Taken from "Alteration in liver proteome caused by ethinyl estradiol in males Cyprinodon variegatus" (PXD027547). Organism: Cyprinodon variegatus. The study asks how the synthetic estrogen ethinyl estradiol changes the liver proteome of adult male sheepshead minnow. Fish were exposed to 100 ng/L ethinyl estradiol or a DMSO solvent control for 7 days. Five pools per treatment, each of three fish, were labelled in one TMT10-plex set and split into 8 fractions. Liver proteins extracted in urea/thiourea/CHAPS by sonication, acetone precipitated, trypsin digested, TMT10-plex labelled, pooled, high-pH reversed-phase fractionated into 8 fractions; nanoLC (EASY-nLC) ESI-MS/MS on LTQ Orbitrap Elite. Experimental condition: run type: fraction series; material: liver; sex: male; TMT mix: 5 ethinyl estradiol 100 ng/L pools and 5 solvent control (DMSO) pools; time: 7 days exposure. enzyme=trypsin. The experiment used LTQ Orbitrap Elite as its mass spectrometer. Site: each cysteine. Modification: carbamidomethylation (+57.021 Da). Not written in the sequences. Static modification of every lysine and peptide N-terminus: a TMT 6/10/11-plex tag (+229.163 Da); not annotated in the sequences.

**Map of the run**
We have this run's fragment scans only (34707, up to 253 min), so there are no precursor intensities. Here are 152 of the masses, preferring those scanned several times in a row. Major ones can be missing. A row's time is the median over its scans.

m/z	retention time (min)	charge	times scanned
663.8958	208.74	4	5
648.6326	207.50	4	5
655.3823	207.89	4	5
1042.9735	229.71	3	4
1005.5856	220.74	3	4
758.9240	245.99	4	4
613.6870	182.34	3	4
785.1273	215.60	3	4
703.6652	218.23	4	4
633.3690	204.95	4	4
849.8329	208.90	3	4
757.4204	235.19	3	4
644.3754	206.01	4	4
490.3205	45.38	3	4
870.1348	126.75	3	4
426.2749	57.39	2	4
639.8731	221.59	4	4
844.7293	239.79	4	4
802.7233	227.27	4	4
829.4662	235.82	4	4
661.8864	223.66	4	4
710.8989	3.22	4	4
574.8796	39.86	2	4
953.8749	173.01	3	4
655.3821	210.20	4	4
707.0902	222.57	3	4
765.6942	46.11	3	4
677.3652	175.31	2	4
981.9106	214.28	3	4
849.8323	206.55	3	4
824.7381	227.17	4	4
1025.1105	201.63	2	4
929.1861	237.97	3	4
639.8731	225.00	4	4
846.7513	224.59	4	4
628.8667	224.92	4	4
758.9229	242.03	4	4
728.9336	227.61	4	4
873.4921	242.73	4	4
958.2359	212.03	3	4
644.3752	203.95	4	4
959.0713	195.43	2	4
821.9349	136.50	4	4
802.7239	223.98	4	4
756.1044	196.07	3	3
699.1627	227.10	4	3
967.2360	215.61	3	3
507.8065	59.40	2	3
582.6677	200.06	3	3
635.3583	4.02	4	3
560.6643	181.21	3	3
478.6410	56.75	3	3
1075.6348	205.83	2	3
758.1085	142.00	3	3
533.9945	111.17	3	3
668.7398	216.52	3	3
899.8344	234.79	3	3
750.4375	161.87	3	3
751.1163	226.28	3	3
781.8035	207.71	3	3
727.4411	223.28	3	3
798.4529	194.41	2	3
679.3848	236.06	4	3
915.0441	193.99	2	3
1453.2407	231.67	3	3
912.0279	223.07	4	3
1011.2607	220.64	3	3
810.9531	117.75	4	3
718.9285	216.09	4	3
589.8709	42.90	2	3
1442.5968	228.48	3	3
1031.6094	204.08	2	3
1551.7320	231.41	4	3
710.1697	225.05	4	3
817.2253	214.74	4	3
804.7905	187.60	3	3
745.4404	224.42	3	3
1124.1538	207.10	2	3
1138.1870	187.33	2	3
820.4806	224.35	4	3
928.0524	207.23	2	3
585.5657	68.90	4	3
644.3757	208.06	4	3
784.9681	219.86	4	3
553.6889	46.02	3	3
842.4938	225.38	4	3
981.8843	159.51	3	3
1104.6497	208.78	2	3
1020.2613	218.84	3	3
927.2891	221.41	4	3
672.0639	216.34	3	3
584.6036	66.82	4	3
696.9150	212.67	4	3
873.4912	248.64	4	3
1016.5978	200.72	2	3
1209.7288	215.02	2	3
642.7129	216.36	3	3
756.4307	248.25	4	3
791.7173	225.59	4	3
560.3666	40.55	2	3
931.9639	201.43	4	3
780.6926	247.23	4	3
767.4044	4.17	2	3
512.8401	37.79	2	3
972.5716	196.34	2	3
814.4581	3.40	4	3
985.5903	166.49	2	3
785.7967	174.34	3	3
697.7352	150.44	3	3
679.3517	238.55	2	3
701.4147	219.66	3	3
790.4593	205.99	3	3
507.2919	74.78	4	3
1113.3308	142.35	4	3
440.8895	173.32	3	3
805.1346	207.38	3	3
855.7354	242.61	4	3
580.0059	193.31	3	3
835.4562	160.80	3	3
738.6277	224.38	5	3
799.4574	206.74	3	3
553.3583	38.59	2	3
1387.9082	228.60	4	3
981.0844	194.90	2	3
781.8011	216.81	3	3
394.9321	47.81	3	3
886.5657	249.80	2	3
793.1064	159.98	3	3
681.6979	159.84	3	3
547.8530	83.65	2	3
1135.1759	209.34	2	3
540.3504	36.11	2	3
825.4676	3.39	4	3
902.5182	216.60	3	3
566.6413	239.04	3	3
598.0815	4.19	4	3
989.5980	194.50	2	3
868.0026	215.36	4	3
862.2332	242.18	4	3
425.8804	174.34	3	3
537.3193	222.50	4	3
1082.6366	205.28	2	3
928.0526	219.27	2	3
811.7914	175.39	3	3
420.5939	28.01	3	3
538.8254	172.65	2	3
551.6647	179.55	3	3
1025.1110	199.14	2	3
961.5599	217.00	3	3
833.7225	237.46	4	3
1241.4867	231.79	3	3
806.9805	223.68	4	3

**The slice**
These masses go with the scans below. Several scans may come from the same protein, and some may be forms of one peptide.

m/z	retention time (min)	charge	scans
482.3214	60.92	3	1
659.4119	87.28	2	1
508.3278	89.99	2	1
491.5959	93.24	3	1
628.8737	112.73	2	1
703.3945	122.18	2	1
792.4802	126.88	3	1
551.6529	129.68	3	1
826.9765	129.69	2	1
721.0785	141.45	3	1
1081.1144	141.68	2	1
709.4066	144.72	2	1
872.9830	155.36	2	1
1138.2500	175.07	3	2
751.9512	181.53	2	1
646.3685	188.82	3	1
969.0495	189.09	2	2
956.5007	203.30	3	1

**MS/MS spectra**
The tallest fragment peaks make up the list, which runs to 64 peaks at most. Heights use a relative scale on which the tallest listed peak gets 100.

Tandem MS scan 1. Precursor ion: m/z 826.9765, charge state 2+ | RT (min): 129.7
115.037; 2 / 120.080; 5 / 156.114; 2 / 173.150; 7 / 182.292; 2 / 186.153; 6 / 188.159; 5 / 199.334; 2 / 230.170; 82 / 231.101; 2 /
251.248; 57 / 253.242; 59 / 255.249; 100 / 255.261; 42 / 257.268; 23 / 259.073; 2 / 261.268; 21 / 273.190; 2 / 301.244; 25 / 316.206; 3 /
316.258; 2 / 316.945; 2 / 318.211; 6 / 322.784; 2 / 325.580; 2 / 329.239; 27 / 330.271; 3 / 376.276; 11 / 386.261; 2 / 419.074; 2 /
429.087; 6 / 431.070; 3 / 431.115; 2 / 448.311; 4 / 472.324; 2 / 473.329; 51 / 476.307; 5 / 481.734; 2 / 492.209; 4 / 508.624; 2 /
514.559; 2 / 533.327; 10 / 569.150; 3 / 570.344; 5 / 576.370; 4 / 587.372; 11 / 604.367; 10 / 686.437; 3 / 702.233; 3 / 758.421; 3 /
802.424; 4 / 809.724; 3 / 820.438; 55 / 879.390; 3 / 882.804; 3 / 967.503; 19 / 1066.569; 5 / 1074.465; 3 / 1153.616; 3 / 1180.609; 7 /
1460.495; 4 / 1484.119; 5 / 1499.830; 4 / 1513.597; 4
Rank 1: VFGATDFVNPK, probability 99%
Protein: Alcohol dehydrogenase 1-like (A0A3Q2GMK4)
Peak labels: y1 = 376.28; y2 = 473.33; y3 = 587.37; y4 = 686.44; b1 = 329.24; b2 = 476.31; b3 = 533.33; b4 = 604.37; b6 = 820.44; b7 = 967.50; b8 = 1066.57; b9 = 1180.61; y3-NH3 = 570.34; b6-H2O = 802.42; a1 = 301.24; a2 = 448.31; a4 = 576.37; immonium F = 120.08; tag ion = 230.17

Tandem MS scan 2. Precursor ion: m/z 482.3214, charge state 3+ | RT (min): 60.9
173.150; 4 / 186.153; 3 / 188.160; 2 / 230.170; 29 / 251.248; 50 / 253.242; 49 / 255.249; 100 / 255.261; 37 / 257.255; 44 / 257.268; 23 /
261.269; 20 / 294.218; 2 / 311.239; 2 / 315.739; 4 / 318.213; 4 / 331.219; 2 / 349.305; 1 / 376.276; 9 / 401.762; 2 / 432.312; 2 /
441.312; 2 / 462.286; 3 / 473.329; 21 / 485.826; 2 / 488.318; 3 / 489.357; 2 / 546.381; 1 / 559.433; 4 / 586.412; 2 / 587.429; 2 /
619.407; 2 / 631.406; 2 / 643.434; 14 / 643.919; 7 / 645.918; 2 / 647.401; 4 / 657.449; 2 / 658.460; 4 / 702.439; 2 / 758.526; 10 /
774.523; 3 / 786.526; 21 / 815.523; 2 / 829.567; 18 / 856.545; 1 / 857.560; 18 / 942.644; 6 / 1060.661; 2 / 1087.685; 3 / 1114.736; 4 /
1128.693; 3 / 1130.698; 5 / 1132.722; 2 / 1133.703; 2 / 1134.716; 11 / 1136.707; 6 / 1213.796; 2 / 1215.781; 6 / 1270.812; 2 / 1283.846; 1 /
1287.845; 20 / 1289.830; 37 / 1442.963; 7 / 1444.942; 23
Rank 1: TGGKPGLK, probability 75%
Protein: Amylo-alpha-1, 6-glucosidase, 4-alpha-glucanotransferase a (A0A3Q2DR60), if the peptide is right
Peak labels: y1 = 376.28; y2 = 489.36; y3 = 546.38; y4 = 643.43; y7 = 1114.74; b1 = 331.22; b4(2+) = 401.76; prec = 1444.94; tag ion = 230.17
Probably co-isolated: KAQALPK (3+), giving y2 = 473.33; y3 = 586.41; y4 = 657.45; b3 = 786.53; y6 = 856.55; b4 = 857.56

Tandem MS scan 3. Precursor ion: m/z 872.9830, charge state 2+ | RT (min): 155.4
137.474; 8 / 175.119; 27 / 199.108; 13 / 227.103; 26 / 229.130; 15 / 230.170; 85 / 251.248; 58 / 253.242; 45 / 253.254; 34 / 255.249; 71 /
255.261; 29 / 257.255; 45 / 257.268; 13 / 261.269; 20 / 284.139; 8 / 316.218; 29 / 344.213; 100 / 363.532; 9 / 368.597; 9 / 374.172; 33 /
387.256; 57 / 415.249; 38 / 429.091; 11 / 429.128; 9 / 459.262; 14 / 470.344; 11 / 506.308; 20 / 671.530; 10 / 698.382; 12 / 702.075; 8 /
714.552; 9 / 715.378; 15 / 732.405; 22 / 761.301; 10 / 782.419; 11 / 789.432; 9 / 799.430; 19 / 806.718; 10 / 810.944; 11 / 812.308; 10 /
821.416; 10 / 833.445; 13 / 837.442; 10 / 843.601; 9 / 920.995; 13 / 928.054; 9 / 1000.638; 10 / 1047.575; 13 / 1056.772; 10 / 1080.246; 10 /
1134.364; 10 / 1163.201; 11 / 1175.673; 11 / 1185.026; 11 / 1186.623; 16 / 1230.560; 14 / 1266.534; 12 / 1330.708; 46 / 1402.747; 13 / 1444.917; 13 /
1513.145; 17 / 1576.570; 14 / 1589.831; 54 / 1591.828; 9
Rank 1: NAPWTLTPEFLAR, probability 99%
Protein: choline-phosphate cytidylyltransferase (A0A3Q2EFL9)
Peak labels: y1 = 175.12; y4 = 506.31; y6 = 732.41; y7 = 833.45; y9 = 1047.58; y11 = 1330.71; b1 = 344.21; b2 = 415.25; b4 = 698.38; b5 = 799.43; y2-NH3 = 229.13; y6-NH3 = 715.38; a1 = 316.22; a2 = 387.26; internal-PEF = 374.17; tag ion = 230.17

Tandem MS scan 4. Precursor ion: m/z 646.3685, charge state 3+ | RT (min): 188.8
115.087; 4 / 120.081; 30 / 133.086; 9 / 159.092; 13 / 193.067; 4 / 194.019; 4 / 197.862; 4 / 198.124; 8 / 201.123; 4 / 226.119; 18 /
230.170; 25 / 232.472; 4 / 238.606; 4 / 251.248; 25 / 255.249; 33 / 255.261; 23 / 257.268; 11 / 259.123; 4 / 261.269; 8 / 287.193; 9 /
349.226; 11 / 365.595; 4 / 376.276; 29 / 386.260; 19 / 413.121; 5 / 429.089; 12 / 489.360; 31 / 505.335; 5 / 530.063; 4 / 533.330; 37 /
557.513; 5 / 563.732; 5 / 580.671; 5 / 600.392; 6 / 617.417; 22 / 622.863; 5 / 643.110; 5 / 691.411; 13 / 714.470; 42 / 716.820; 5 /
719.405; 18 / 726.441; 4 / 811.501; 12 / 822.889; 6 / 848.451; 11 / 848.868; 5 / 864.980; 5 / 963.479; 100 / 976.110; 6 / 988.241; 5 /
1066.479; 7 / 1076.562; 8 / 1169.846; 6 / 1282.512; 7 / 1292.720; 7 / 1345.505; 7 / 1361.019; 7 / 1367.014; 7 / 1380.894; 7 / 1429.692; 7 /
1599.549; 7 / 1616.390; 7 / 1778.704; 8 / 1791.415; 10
Rank 1: GVFWEDIFPQIK, probability 99%
Protein: Amylo-alpha-1, 6-glucosidase, 4-alpha-glucanotransferase a (A0A3Q2DR60)
Peak labels: y1 = 376.28; y2 = 489.36; y3 = 617.42; y4 = 714.47; b1 = 287.19; b2 = 386.26; b3 = 533.33; b4 = 719.41; b5 = 848.45; b6 = 963.48; b7 = 1076.56; y3-NH3 = 600.39; y4-NH3(2+) = 349.23; a3 = 505.34; a4 = 691.41; internal-PQ-CO = 198.12; internal-PQ = 226.12; immonium F = 120.08; immonium W = 159.09; tag ion = 230.17

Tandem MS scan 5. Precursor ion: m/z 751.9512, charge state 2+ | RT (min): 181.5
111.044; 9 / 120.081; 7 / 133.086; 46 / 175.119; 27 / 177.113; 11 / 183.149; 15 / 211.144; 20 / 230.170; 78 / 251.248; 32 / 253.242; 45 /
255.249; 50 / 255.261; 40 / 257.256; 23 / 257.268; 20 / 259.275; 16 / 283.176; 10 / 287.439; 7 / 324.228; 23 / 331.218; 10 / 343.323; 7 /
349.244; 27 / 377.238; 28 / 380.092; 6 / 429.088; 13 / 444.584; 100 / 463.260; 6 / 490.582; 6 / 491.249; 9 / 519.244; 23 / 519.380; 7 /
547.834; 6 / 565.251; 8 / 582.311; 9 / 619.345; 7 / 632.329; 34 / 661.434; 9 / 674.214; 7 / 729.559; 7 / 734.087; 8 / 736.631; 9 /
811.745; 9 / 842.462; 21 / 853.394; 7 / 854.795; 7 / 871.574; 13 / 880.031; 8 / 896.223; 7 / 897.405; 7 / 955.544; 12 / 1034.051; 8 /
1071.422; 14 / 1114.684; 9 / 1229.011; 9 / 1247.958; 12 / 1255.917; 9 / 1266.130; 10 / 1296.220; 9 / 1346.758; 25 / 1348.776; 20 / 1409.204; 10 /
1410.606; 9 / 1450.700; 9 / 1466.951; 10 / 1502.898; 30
Rank 1: ECLPLIIFLR, probability 98%
Protein: 40S ribosomal protein S4 (A0A3Q2CY09)
Peak labels: y1 = 175.12; y5 = 661.43; y5(2+) = 331.22; y7 = 871.57; b2 = 519.24; b3 = 632.33; b5 = 842.46; b6 = 955.54; a2 = 491.25; prec = 1502.90; immonium F = 120.08; tag ion = 230.17

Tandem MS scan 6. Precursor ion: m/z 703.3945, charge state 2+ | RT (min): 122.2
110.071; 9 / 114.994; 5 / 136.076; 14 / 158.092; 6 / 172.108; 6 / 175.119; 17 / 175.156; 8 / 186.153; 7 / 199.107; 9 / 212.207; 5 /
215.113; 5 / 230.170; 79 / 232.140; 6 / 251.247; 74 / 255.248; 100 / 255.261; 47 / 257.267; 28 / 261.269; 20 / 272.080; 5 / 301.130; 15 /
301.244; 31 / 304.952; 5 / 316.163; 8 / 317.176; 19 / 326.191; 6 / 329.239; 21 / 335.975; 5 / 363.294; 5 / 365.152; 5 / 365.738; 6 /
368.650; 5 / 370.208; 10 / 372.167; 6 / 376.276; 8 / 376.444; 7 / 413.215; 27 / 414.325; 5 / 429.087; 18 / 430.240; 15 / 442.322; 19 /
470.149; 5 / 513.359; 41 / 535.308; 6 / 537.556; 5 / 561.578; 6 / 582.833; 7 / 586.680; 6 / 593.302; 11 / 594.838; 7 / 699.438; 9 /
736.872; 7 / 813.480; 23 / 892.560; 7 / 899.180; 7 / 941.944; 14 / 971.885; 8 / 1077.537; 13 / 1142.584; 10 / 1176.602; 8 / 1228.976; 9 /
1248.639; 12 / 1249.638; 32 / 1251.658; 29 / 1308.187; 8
Rank 1: VLAWNYPTGR, probability 99%
Protein: Amylo-alpha-1, 6-glucosidase, 4-alpha-glucanotransferase a (A0A3Q2DR60)
Peak labels: y1 = 175.12; y2 = 232.14; y4 = 430.24; y5 = 593.30; y9 = 1077.54; b1 = 329.24; b2 = 442.32; b3 = 513.36; b4 = 699.44; b5 = 813.48; y1-NH3 = 158.09; y2-NH3 = 215.11; y3-NH3 = 316.16; y4-NH3 = 413.22; a1 = 301.24; a2 = 414.33; internal-AWN = 372.17; immonium Y = 136.08; tag ion = 230.17

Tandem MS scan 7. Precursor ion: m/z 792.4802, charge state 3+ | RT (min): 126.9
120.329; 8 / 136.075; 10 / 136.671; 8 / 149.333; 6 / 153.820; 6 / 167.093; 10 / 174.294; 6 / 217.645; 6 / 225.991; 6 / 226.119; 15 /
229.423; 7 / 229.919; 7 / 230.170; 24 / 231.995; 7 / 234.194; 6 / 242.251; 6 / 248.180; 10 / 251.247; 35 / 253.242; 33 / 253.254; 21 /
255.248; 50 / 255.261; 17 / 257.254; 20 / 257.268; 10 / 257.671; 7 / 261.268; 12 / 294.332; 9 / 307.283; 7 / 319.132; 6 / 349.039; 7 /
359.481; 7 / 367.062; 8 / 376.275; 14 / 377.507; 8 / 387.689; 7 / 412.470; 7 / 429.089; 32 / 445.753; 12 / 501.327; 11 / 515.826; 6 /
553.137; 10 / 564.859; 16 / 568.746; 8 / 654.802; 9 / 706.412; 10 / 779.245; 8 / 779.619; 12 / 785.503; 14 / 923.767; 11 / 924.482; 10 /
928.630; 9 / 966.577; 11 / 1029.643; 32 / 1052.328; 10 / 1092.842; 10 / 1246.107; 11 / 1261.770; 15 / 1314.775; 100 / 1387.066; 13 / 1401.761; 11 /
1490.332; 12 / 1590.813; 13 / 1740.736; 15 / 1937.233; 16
Rank 1: KLSGGQVADYIPQLAK, probability 65%
Protein: glutaminase (A0A3Q2DRM4), if the peptide is right
Peak labels: y1 = 376.28; y5 = 785.50; b6 = 1029.64; b7(2+) = 564.86; b9 = 1314.78; immonium Y = 136.08; tag ion = 230.17

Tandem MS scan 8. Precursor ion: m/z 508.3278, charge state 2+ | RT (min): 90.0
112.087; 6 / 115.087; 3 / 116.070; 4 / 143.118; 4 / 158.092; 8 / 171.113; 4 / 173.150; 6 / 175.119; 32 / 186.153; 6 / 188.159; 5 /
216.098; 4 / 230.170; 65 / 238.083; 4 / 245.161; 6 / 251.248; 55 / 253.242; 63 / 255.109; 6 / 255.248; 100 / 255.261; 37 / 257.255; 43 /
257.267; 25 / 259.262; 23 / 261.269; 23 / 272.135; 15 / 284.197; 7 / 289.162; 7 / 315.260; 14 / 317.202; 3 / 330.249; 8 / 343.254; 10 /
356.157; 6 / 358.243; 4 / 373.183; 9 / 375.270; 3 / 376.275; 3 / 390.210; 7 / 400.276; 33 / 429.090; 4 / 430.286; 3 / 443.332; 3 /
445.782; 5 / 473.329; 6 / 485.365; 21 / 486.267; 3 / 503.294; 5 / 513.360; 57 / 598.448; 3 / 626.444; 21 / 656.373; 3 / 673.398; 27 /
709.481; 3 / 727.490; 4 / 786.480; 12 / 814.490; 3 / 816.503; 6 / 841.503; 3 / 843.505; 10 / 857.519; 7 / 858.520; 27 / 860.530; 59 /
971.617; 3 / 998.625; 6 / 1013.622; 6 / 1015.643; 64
Rank 1: IGIITNR, probability 99%
Protein: 40S ribosomal protein S4 (A0A3Q2CY09)
Peak labels: y1 = 175.12; y2 = 289.16; y3 = 390.21; y4 = 503.29; y6 = 673.40; b1 = 343.25; b2 = 400.28; b3 = 513.36; b4 = 626.44; b5 = 727.49; y1-NH3 = 158.09; y2-NH3 = 272.14; y3-NH3 = 373.18; y4-NH3 = 486.27; y6-NH3 = 656.37; b5-H2O = 709.48; a1 = 315.26; a3 = 485.37; a4 = 598.45; prec = 1015.64; internal-GII = 284.20; immonium R-NH3 = 112.09; tag ion = 230.17

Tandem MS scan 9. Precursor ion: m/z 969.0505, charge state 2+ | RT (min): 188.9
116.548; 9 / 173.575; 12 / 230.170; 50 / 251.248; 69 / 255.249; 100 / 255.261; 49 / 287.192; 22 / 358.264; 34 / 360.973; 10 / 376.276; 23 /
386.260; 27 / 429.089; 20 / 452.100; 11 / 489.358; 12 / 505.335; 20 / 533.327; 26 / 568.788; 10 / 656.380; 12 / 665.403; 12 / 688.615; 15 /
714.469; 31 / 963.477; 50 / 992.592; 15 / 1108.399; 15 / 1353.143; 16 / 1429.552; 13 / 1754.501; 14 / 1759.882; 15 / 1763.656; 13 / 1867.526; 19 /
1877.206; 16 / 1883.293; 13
The same neutral mass as scan 4, at another charge and at about the same time. Shared peaks include that scan's b1, b2, b3, b6, y1, y2 and y4.
Rank 1: GVFWEDIFPQIK, probability 99%
Protein: Amylo-alpha-1, 6-glucosidase, 4-alpha-glucanotransferase a (A0A3Q2DR60)
Peak labels: y1 = 376.28; y2 = 489.36; y4 = 714.47; b1 = 287.19; b2 = 386.26; b3 = 533.33; b6 = 963.48; a2 = 358.26; a3 = 505.34; tag ion = 230.17

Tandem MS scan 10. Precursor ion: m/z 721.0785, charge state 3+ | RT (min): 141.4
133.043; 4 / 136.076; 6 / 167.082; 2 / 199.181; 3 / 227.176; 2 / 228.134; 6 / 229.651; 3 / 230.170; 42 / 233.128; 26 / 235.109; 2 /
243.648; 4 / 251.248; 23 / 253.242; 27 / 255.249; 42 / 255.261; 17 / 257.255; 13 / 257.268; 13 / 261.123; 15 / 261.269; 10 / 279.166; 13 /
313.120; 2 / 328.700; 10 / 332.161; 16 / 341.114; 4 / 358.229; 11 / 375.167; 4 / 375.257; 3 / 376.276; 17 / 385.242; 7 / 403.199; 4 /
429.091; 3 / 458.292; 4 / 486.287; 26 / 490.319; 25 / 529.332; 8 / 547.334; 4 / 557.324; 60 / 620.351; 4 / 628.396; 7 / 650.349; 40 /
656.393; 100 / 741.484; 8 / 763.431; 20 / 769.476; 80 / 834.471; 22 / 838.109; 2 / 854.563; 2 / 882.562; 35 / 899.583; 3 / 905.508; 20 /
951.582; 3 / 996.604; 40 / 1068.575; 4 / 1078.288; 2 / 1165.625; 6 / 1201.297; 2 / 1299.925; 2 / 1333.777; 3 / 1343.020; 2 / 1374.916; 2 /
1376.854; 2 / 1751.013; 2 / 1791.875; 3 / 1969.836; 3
Rank 1: QQAVLLNPYAALCNK, probability 99%
Protein: Tetratricopeptide repeat protein 36 (A0A3Q2FQW4)
Peak labels: y1 = 376.28; y2 = 490.32; y3 = 650.35; y4 = 763.43; y5 = 834.47; y6 = 905.51; y7 = 1068.58; y8 = 1165.63; b1 = 358.23; b2 = 486.29; b3 = 557.32; b4 = 656.39; b5 = 769.48; b6 = 882.56; b7 = 996.60; a2 = 458.29; a3 = 529.33; a4 = 628.40; a5 = 741.48; a6 = 854.56; internal-LL-CO = 199.18; internal-LL = 227.18; internal-LN = 228.13; internal-PY-CO = 233.13; internal-YA = 235.11; internal-PY = 261.12; internal-PYA = 332.16; internal-NPY = 375.17; internal-PYAA = 403.20; immonium C(cam) = 133.04; immonium Y = 136.08; tag ion = 230.17

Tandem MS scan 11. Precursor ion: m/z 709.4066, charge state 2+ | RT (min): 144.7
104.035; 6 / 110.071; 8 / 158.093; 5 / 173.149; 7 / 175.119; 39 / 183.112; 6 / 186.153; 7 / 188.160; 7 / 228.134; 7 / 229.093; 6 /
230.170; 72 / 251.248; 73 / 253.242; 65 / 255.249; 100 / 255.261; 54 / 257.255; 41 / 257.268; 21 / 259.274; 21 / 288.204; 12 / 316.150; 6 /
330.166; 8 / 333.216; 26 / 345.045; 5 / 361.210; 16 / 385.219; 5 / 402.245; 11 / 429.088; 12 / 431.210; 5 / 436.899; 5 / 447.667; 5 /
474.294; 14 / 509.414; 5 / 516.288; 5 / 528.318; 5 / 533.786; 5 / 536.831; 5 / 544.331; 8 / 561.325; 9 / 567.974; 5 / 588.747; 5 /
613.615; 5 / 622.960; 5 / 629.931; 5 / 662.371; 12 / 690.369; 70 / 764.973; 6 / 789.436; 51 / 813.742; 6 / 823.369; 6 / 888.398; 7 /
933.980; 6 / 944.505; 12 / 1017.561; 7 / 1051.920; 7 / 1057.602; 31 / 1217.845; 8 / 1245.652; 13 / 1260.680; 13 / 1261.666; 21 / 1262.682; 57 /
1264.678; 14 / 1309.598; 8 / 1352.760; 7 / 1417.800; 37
Rank 1: MLSEVINNLR, probability 99%
Protein: Tetratricopeptide repeat protein 36 (A0A3Q2FQW4)
Peak labels: y1 = 175.12; y2 = 288.20; y3 = 402.25; y4 = 516.29; y8 = 944.51; y9 = 1057.60; b1 = 361.21; b2 = 474.29; b3 = 561.33; b4 = 690.37; b5 = 789.44; y1-NH3 = 158.09; y3-NH3 = 385.22; a1 = 333.22; a4 = 662.37; prec = 1417.80; internal-SEV = 316.15; internal-LSE = 330.17; tag ion = 230.17

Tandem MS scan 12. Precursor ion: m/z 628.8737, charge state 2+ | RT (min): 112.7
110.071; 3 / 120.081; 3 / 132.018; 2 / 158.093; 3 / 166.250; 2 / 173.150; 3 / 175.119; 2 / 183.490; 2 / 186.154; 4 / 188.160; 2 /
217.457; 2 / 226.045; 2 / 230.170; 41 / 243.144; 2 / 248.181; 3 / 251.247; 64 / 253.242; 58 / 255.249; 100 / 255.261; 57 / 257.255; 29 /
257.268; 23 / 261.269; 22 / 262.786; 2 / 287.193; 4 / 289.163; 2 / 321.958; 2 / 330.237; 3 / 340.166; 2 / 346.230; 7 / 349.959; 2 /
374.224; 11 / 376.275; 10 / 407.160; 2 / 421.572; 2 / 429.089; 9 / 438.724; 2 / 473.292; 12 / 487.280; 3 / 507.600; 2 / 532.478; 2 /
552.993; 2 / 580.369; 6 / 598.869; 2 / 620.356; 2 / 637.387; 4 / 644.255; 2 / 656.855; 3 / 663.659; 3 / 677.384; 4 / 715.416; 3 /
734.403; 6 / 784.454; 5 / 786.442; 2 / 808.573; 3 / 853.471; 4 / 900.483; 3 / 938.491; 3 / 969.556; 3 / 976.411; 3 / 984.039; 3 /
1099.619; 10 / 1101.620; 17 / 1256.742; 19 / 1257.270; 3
Rank 1: GSVFGGFK, probability 90%
Protein: Alcohol dehydrogenase 1-like (A0A3Q2GMK4)
Peak labels: y1 = 376.28; y3 = 580.37; y4 = 637.39; y5 = 784.45; b1 = 287.19; b2 = 374.22; b3 = 473.29; b4 = 620.36; b5 = 677.38; b6 = 734.40; a2 = 346.23; prec = 1256.74; immonium F = 120.08; tag ion = 230.17

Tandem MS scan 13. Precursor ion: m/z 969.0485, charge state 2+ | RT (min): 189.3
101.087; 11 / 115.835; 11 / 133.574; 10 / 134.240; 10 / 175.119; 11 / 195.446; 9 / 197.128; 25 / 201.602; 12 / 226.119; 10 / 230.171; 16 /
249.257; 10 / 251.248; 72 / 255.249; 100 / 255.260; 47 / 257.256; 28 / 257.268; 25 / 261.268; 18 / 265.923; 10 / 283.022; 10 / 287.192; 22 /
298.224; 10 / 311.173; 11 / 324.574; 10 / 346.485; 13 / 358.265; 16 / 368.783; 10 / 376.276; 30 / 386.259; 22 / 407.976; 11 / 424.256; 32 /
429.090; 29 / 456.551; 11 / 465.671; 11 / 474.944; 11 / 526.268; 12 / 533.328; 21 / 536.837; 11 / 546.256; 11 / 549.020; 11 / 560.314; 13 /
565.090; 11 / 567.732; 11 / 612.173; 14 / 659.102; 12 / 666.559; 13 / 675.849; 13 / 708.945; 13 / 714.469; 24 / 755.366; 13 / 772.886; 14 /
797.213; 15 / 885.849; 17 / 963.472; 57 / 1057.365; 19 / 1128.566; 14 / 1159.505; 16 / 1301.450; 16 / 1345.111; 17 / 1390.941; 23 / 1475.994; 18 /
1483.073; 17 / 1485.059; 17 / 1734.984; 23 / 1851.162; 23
Same neutral mass as scan 4, at another charge and at about the same time. Recurring here: that scan's b1, b2, b3, b6, y1 and y4.
Rank 1: GVFWEDIFPQIK, probability 98%
Protein: Amylo-alpha-1, 6-glucosidase, 4-alpha-glucanotransferase a (A0A3Q2DR60)
Peak labels: y1 = 376.28; y4 = 714.47; b1 = 287.19; b2 = 386.26; b3 = 533.33; b6 = 963.47; a2 = 358.27; tag ion = 230.17

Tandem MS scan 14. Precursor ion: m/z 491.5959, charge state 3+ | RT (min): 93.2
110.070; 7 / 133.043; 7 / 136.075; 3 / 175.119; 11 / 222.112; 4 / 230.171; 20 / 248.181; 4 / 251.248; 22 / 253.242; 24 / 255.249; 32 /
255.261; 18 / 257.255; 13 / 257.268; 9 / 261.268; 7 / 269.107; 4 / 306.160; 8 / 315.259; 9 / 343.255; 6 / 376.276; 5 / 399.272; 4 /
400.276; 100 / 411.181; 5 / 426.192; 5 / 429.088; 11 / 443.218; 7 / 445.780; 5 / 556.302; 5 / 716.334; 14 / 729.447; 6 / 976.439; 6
Rank 1: IGPPYCLHMR, probability 99%
Protein: Band 4.1-like protein 5 (A0A3Q2DXD9)
Peak labels: y1 = 175.12; y2 = 306.16; y3 = 443.22; y3(2+) = 222.11; y4 = 556.30; y5 = 716.33; b1 = 343.26; b2 = 400.28; y3-NH3 = 426.19; a1 = 315.26; internal-HM = 269.11; internal-CLH = 411.18; immonium H = 110.07; immonium C(cam) = 133.04; immonium Y = 136.08; tag ion = 230.17

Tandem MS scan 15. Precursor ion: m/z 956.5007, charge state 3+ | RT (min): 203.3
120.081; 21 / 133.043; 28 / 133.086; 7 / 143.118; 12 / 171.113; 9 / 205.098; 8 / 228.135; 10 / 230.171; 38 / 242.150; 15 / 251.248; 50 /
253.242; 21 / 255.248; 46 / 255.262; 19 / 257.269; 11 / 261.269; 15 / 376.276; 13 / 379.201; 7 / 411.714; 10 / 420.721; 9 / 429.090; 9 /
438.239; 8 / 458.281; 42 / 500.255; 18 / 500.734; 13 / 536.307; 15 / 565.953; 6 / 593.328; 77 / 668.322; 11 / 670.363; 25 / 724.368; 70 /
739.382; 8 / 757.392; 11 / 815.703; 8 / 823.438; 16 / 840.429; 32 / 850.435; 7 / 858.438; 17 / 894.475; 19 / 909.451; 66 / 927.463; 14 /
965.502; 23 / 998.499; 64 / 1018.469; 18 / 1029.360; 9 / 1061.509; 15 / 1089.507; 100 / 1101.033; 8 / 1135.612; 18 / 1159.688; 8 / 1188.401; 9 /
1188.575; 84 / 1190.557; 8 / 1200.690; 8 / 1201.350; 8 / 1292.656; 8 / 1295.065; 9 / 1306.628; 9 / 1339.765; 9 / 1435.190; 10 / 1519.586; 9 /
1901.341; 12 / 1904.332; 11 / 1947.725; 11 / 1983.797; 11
Rank 1: VEPDSTCAVFGLGAVGLAAVMGCK, probability 99%
Protein: Alcohol dehydrogenase 1-like (A0A3Q2GMK4)
Peak labels: y1 = 376.28; y2 = 536.31; y3 = 593.33; y4 = 724.37; y5 = 823.44; y6 = 894.48; y7 = 965.50; y9 = 1135.61; b2 = 458.28; b4 = 670.36; b5 = 757.39; b6 = 858.44; b7 = 1018.47; b8 = 1089.51; b9 = 1188.58; b5-H2O = 739.38; b6-H2O = 840.43; a8 = 1061.51; internal-AV-CO = 143.12; internal-AV = 171.11; internal-FG = 205.10; internal-GLG = 228.14; internal-LGA = 242.15; immonium F = 120.08; immonium C(cam) = 133.04; tag ion = 230.17

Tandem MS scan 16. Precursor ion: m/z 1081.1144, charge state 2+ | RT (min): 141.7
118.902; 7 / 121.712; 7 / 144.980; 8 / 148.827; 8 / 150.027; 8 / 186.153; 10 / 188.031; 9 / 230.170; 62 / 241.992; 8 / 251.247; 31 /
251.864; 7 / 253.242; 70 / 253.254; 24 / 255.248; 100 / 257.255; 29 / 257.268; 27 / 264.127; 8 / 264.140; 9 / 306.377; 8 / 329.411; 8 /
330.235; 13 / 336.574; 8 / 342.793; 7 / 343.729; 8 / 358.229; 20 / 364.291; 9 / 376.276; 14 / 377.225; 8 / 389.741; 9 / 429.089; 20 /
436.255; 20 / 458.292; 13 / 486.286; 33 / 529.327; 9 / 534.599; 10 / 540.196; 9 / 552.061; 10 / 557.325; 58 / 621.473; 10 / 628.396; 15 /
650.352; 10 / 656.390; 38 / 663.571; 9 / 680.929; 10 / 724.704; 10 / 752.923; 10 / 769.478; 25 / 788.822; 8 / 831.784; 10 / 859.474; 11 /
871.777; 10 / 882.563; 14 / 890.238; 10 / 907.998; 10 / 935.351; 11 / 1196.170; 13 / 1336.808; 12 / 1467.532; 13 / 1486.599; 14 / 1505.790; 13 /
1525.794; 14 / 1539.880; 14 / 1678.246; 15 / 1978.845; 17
The same neutral mass as scan 10, in a different charge state and at about the same time. The peaks in common include that scan's b1, b2, b3, b4, b5, b6, y1 and y3.
Rank 1: QQAVLLNPYAALCNK, probability 99%
Protein: Tetratricopeptide repeat protein 36 (A0A3Q2FQW4)
Peak labels: y1 = 376.28; y3 = 650.35; b1 = 358.23; b2 = 486.29; b3 = 557.33; b4 = 656.39; b5 = 769.48; b6 = 882.56; a1 = 330.24; a2 = 458.29; a3 = 529.33; a4 = 628.40; tag ion = 230.17

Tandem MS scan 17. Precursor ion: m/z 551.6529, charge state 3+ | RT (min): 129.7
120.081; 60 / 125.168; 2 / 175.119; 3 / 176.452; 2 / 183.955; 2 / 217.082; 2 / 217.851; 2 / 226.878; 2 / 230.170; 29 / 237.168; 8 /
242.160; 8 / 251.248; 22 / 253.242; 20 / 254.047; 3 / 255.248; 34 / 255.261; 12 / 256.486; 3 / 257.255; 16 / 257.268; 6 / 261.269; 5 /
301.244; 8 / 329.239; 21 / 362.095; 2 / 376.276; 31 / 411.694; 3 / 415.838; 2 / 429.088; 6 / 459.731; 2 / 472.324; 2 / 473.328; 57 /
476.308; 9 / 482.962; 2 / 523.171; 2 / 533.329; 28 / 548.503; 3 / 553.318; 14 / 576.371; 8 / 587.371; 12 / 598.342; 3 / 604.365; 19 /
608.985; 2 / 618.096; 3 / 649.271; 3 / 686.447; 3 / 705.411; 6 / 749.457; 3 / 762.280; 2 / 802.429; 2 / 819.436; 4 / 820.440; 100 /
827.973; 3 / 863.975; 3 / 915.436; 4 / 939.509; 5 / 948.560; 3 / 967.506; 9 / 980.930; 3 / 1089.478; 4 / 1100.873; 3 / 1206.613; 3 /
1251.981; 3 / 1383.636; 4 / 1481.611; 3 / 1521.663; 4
The same neutral mass as scan 1, at another charge and at about the same time. Shared peaks include scan 1's b3, b4, b6, b7, y1, y2, y3 and y4.
Rank 1: VFGATDFVNPK, probability 99%
Protein: Alcohol dehydrogenase 1-like (A0A3Q2GMK4)
Peak labels: y1 = 376.28; y2 = 473.33; y2(2+) = 237.17; y3 = 587.37; y4 = 686.45; b1 = 329.24; b2 = 476.31; b3 = 533.33; b4 = 604.37; b5 = 705.41; b6 = 820.44; b7 = 967.51; b6-H2O = 802.43; a1 = 301.24; a4 = 576.37; a7 = 939.51; internal-TD = 217.08; immonium F = 120.08; tag ion = 230.17

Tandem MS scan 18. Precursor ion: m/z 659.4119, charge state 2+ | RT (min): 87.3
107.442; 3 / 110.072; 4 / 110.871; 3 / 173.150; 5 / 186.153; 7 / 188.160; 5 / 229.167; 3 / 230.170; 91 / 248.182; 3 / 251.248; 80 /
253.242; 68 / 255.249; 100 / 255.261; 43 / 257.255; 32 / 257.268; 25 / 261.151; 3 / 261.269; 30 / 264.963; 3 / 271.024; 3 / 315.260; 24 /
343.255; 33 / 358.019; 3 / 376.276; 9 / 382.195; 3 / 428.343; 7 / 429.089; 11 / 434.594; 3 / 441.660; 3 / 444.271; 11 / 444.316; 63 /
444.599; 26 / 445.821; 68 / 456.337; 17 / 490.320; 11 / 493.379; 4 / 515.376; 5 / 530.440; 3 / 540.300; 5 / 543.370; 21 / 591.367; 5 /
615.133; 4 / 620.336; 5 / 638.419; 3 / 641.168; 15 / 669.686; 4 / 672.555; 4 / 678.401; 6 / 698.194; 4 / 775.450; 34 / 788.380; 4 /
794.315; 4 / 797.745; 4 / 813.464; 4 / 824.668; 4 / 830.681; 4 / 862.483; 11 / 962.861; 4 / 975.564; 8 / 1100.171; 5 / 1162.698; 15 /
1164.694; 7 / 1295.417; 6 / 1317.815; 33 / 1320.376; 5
Rank 1: LLSPSTNK, probability 99%
Protein: Intersectin-1 (A0A3Q2E793)
Peak labels: y1 = 376.28; y2 = 490.32; y3 = 591.37; y4 = 678.40; y5 = 775.45; y6 = 862.48; y7 = 975.56; b1 = 343.26; b2 = 456.34; b3 = 543.37; a1 = 315.26; a2 = 428.34; a3 = 515.38; prec = 1317.82; tag ion = 230.17

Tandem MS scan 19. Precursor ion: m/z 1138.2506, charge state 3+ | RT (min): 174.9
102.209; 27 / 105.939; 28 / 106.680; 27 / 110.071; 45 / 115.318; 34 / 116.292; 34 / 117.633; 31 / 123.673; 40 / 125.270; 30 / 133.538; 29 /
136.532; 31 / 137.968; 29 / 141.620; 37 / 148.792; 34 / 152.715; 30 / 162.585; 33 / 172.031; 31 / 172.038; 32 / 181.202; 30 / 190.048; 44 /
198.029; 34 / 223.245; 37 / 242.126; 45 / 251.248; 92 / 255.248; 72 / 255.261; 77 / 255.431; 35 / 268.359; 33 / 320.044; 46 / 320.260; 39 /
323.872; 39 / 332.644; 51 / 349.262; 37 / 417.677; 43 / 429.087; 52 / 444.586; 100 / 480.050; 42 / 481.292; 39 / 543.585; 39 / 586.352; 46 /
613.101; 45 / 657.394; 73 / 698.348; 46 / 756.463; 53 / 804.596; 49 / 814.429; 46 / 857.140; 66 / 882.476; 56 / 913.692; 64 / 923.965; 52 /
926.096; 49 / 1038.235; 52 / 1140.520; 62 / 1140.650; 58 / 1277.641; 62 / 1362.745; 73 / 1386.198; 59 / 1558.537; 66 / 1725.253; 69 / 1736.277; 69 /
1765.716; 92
Rank 1: AQNVFEDLSQIEMRCNDILDMTALK, probability 55%; else LGQERGVEPQSQVGGPAQSRGATGLTM[+15.9949]YHR, probability 15%
Different peptides fit this precursor.
Protein: B30.2/SPRY domain-containing protein (A0A3Q2C6F7), if the peptide is right
Peak labels, assuming the first: y10 = 1362.75; y21(2+) = 1386.20; b17(2+) = 1140.52

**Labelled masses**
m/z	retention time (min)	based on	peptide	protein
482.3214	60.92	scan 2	TGGKPGLK (uncertain)	Amylo-alpha-1, 6-glucosidase, 4-alpha-glucanotransferase a (A0A3Q2DR60), if the peptide is right
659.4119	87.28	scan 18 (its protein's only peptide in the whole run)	LLSPSTNK	Intersectin-1 (A0A3Q2E793) (rests on one peptide)
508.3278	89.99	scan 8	IGIITNR	40S ribosomal protein S4 (A0A3Q2CY09)
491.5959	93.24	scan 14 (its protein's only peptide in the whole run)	IGPPYCLHMR	Band 4.1-like protein 5 (A0A3Q2DXD9) (rests on one peptide)
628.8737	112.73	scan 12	GSVFGGFK	Alcohol dehydrogenase 1-like (A0A3Q2GMK4)
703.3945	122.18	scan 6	VLAWNYPTGR	Amylo-alpha-1, 6-glucosidase, 4-alpha-glucanotransferase a (A0A3Q2DR60)
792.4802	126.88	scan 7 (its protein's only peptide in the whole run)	KLSGGQVADYIPQLAK (uncertain)	glutaminase (A0A3Q2DRM4), if the peptide is right (rests on one peptide)
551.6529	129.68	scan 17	VFGATDFVNPK	Alcohol dehydrogenase 1-like (A0A3Q2GMK4)
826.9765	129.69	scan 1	VFGATDFVNPK	Alcohol dehydrogenase 1-like (A0A3Q2GMK4)
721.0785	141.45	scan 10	QQAVLLNPYAALCNK	Tetratricopeptide repeat protein 36 (A0A3Q2FQW4)
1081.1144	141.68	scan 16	QQAVLLNPYAALCNK	Tetratricopeptide repeat protein 36 (A0A3Q2FQW4)
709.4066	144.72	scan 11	MLSEVINNLR	Tetratricopeptide repeat protein 36 (A0A3Q2FQW4)
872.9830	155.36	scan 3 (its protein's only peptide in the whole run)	NAPWTLTPEFLAR	choline-phosphate cytidylyltransferase (A0A3Q2EFL9) (rests on one peptide)
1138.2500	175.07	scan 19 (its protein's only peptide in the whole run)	AQNVFEDLSQIEMRCNDILDMTALK (uncertain)	B30.2/SPRY domain-containing protein (A0A3Q2C6F7), if the peptide is right (rests on one peptide)
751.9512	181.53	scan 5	ECLPLIIFLR	40S ribosomal protein S4 (A0A3Q2CY09)
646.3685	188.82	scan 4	GVFWEDIFPQIK	Amylo-alpha-1, 6-glucosidase, 4-alpha-glucanotransferase a (A0A3Q2DR60)
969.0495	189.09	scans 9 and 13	GVFWEDIFPQIK	Amylo-alpha-1, 6-glucosidase, 4-alpha-glucanotransferase a (A0A3Q2DR60)
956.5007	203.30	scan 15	VEPDSTCAVFGLGAVGLAAVMGCK	Alcohol dehydrogenase 1-like (A0A3Q2GMK4)

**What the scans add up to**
- Scans 1, 12, 15 and 17: 3 peptides of Alcohol dehydrogenase 1-like (A0A3Q2GMK4). These scans cover residues 191-214, 236-246 and 317-324 of its 378 residues.
- Scans 4, 6, 9 and 13: 2 peptides of Amylo-alpha-1, 6-glucosidase, 4-alpha-glucanotransferase a (A0A3Q2DR60). These scans cover residues 69-78 and 288-299 of its 593 residues. Scan 2 may belong here too.
- Scans 5 and 8: 2 peptides of 40S ribosomal protein S4 (A0A3Q2CY09). These scans cover residues 40-49 and 192-198 of its 263 residues.
- Scans 10, 11 and 16: 2 peptides of Tetratricopeptide repeat protein 36 (A0A3Q2FQW4). These scans cover residues 155-179 of its 187 residues.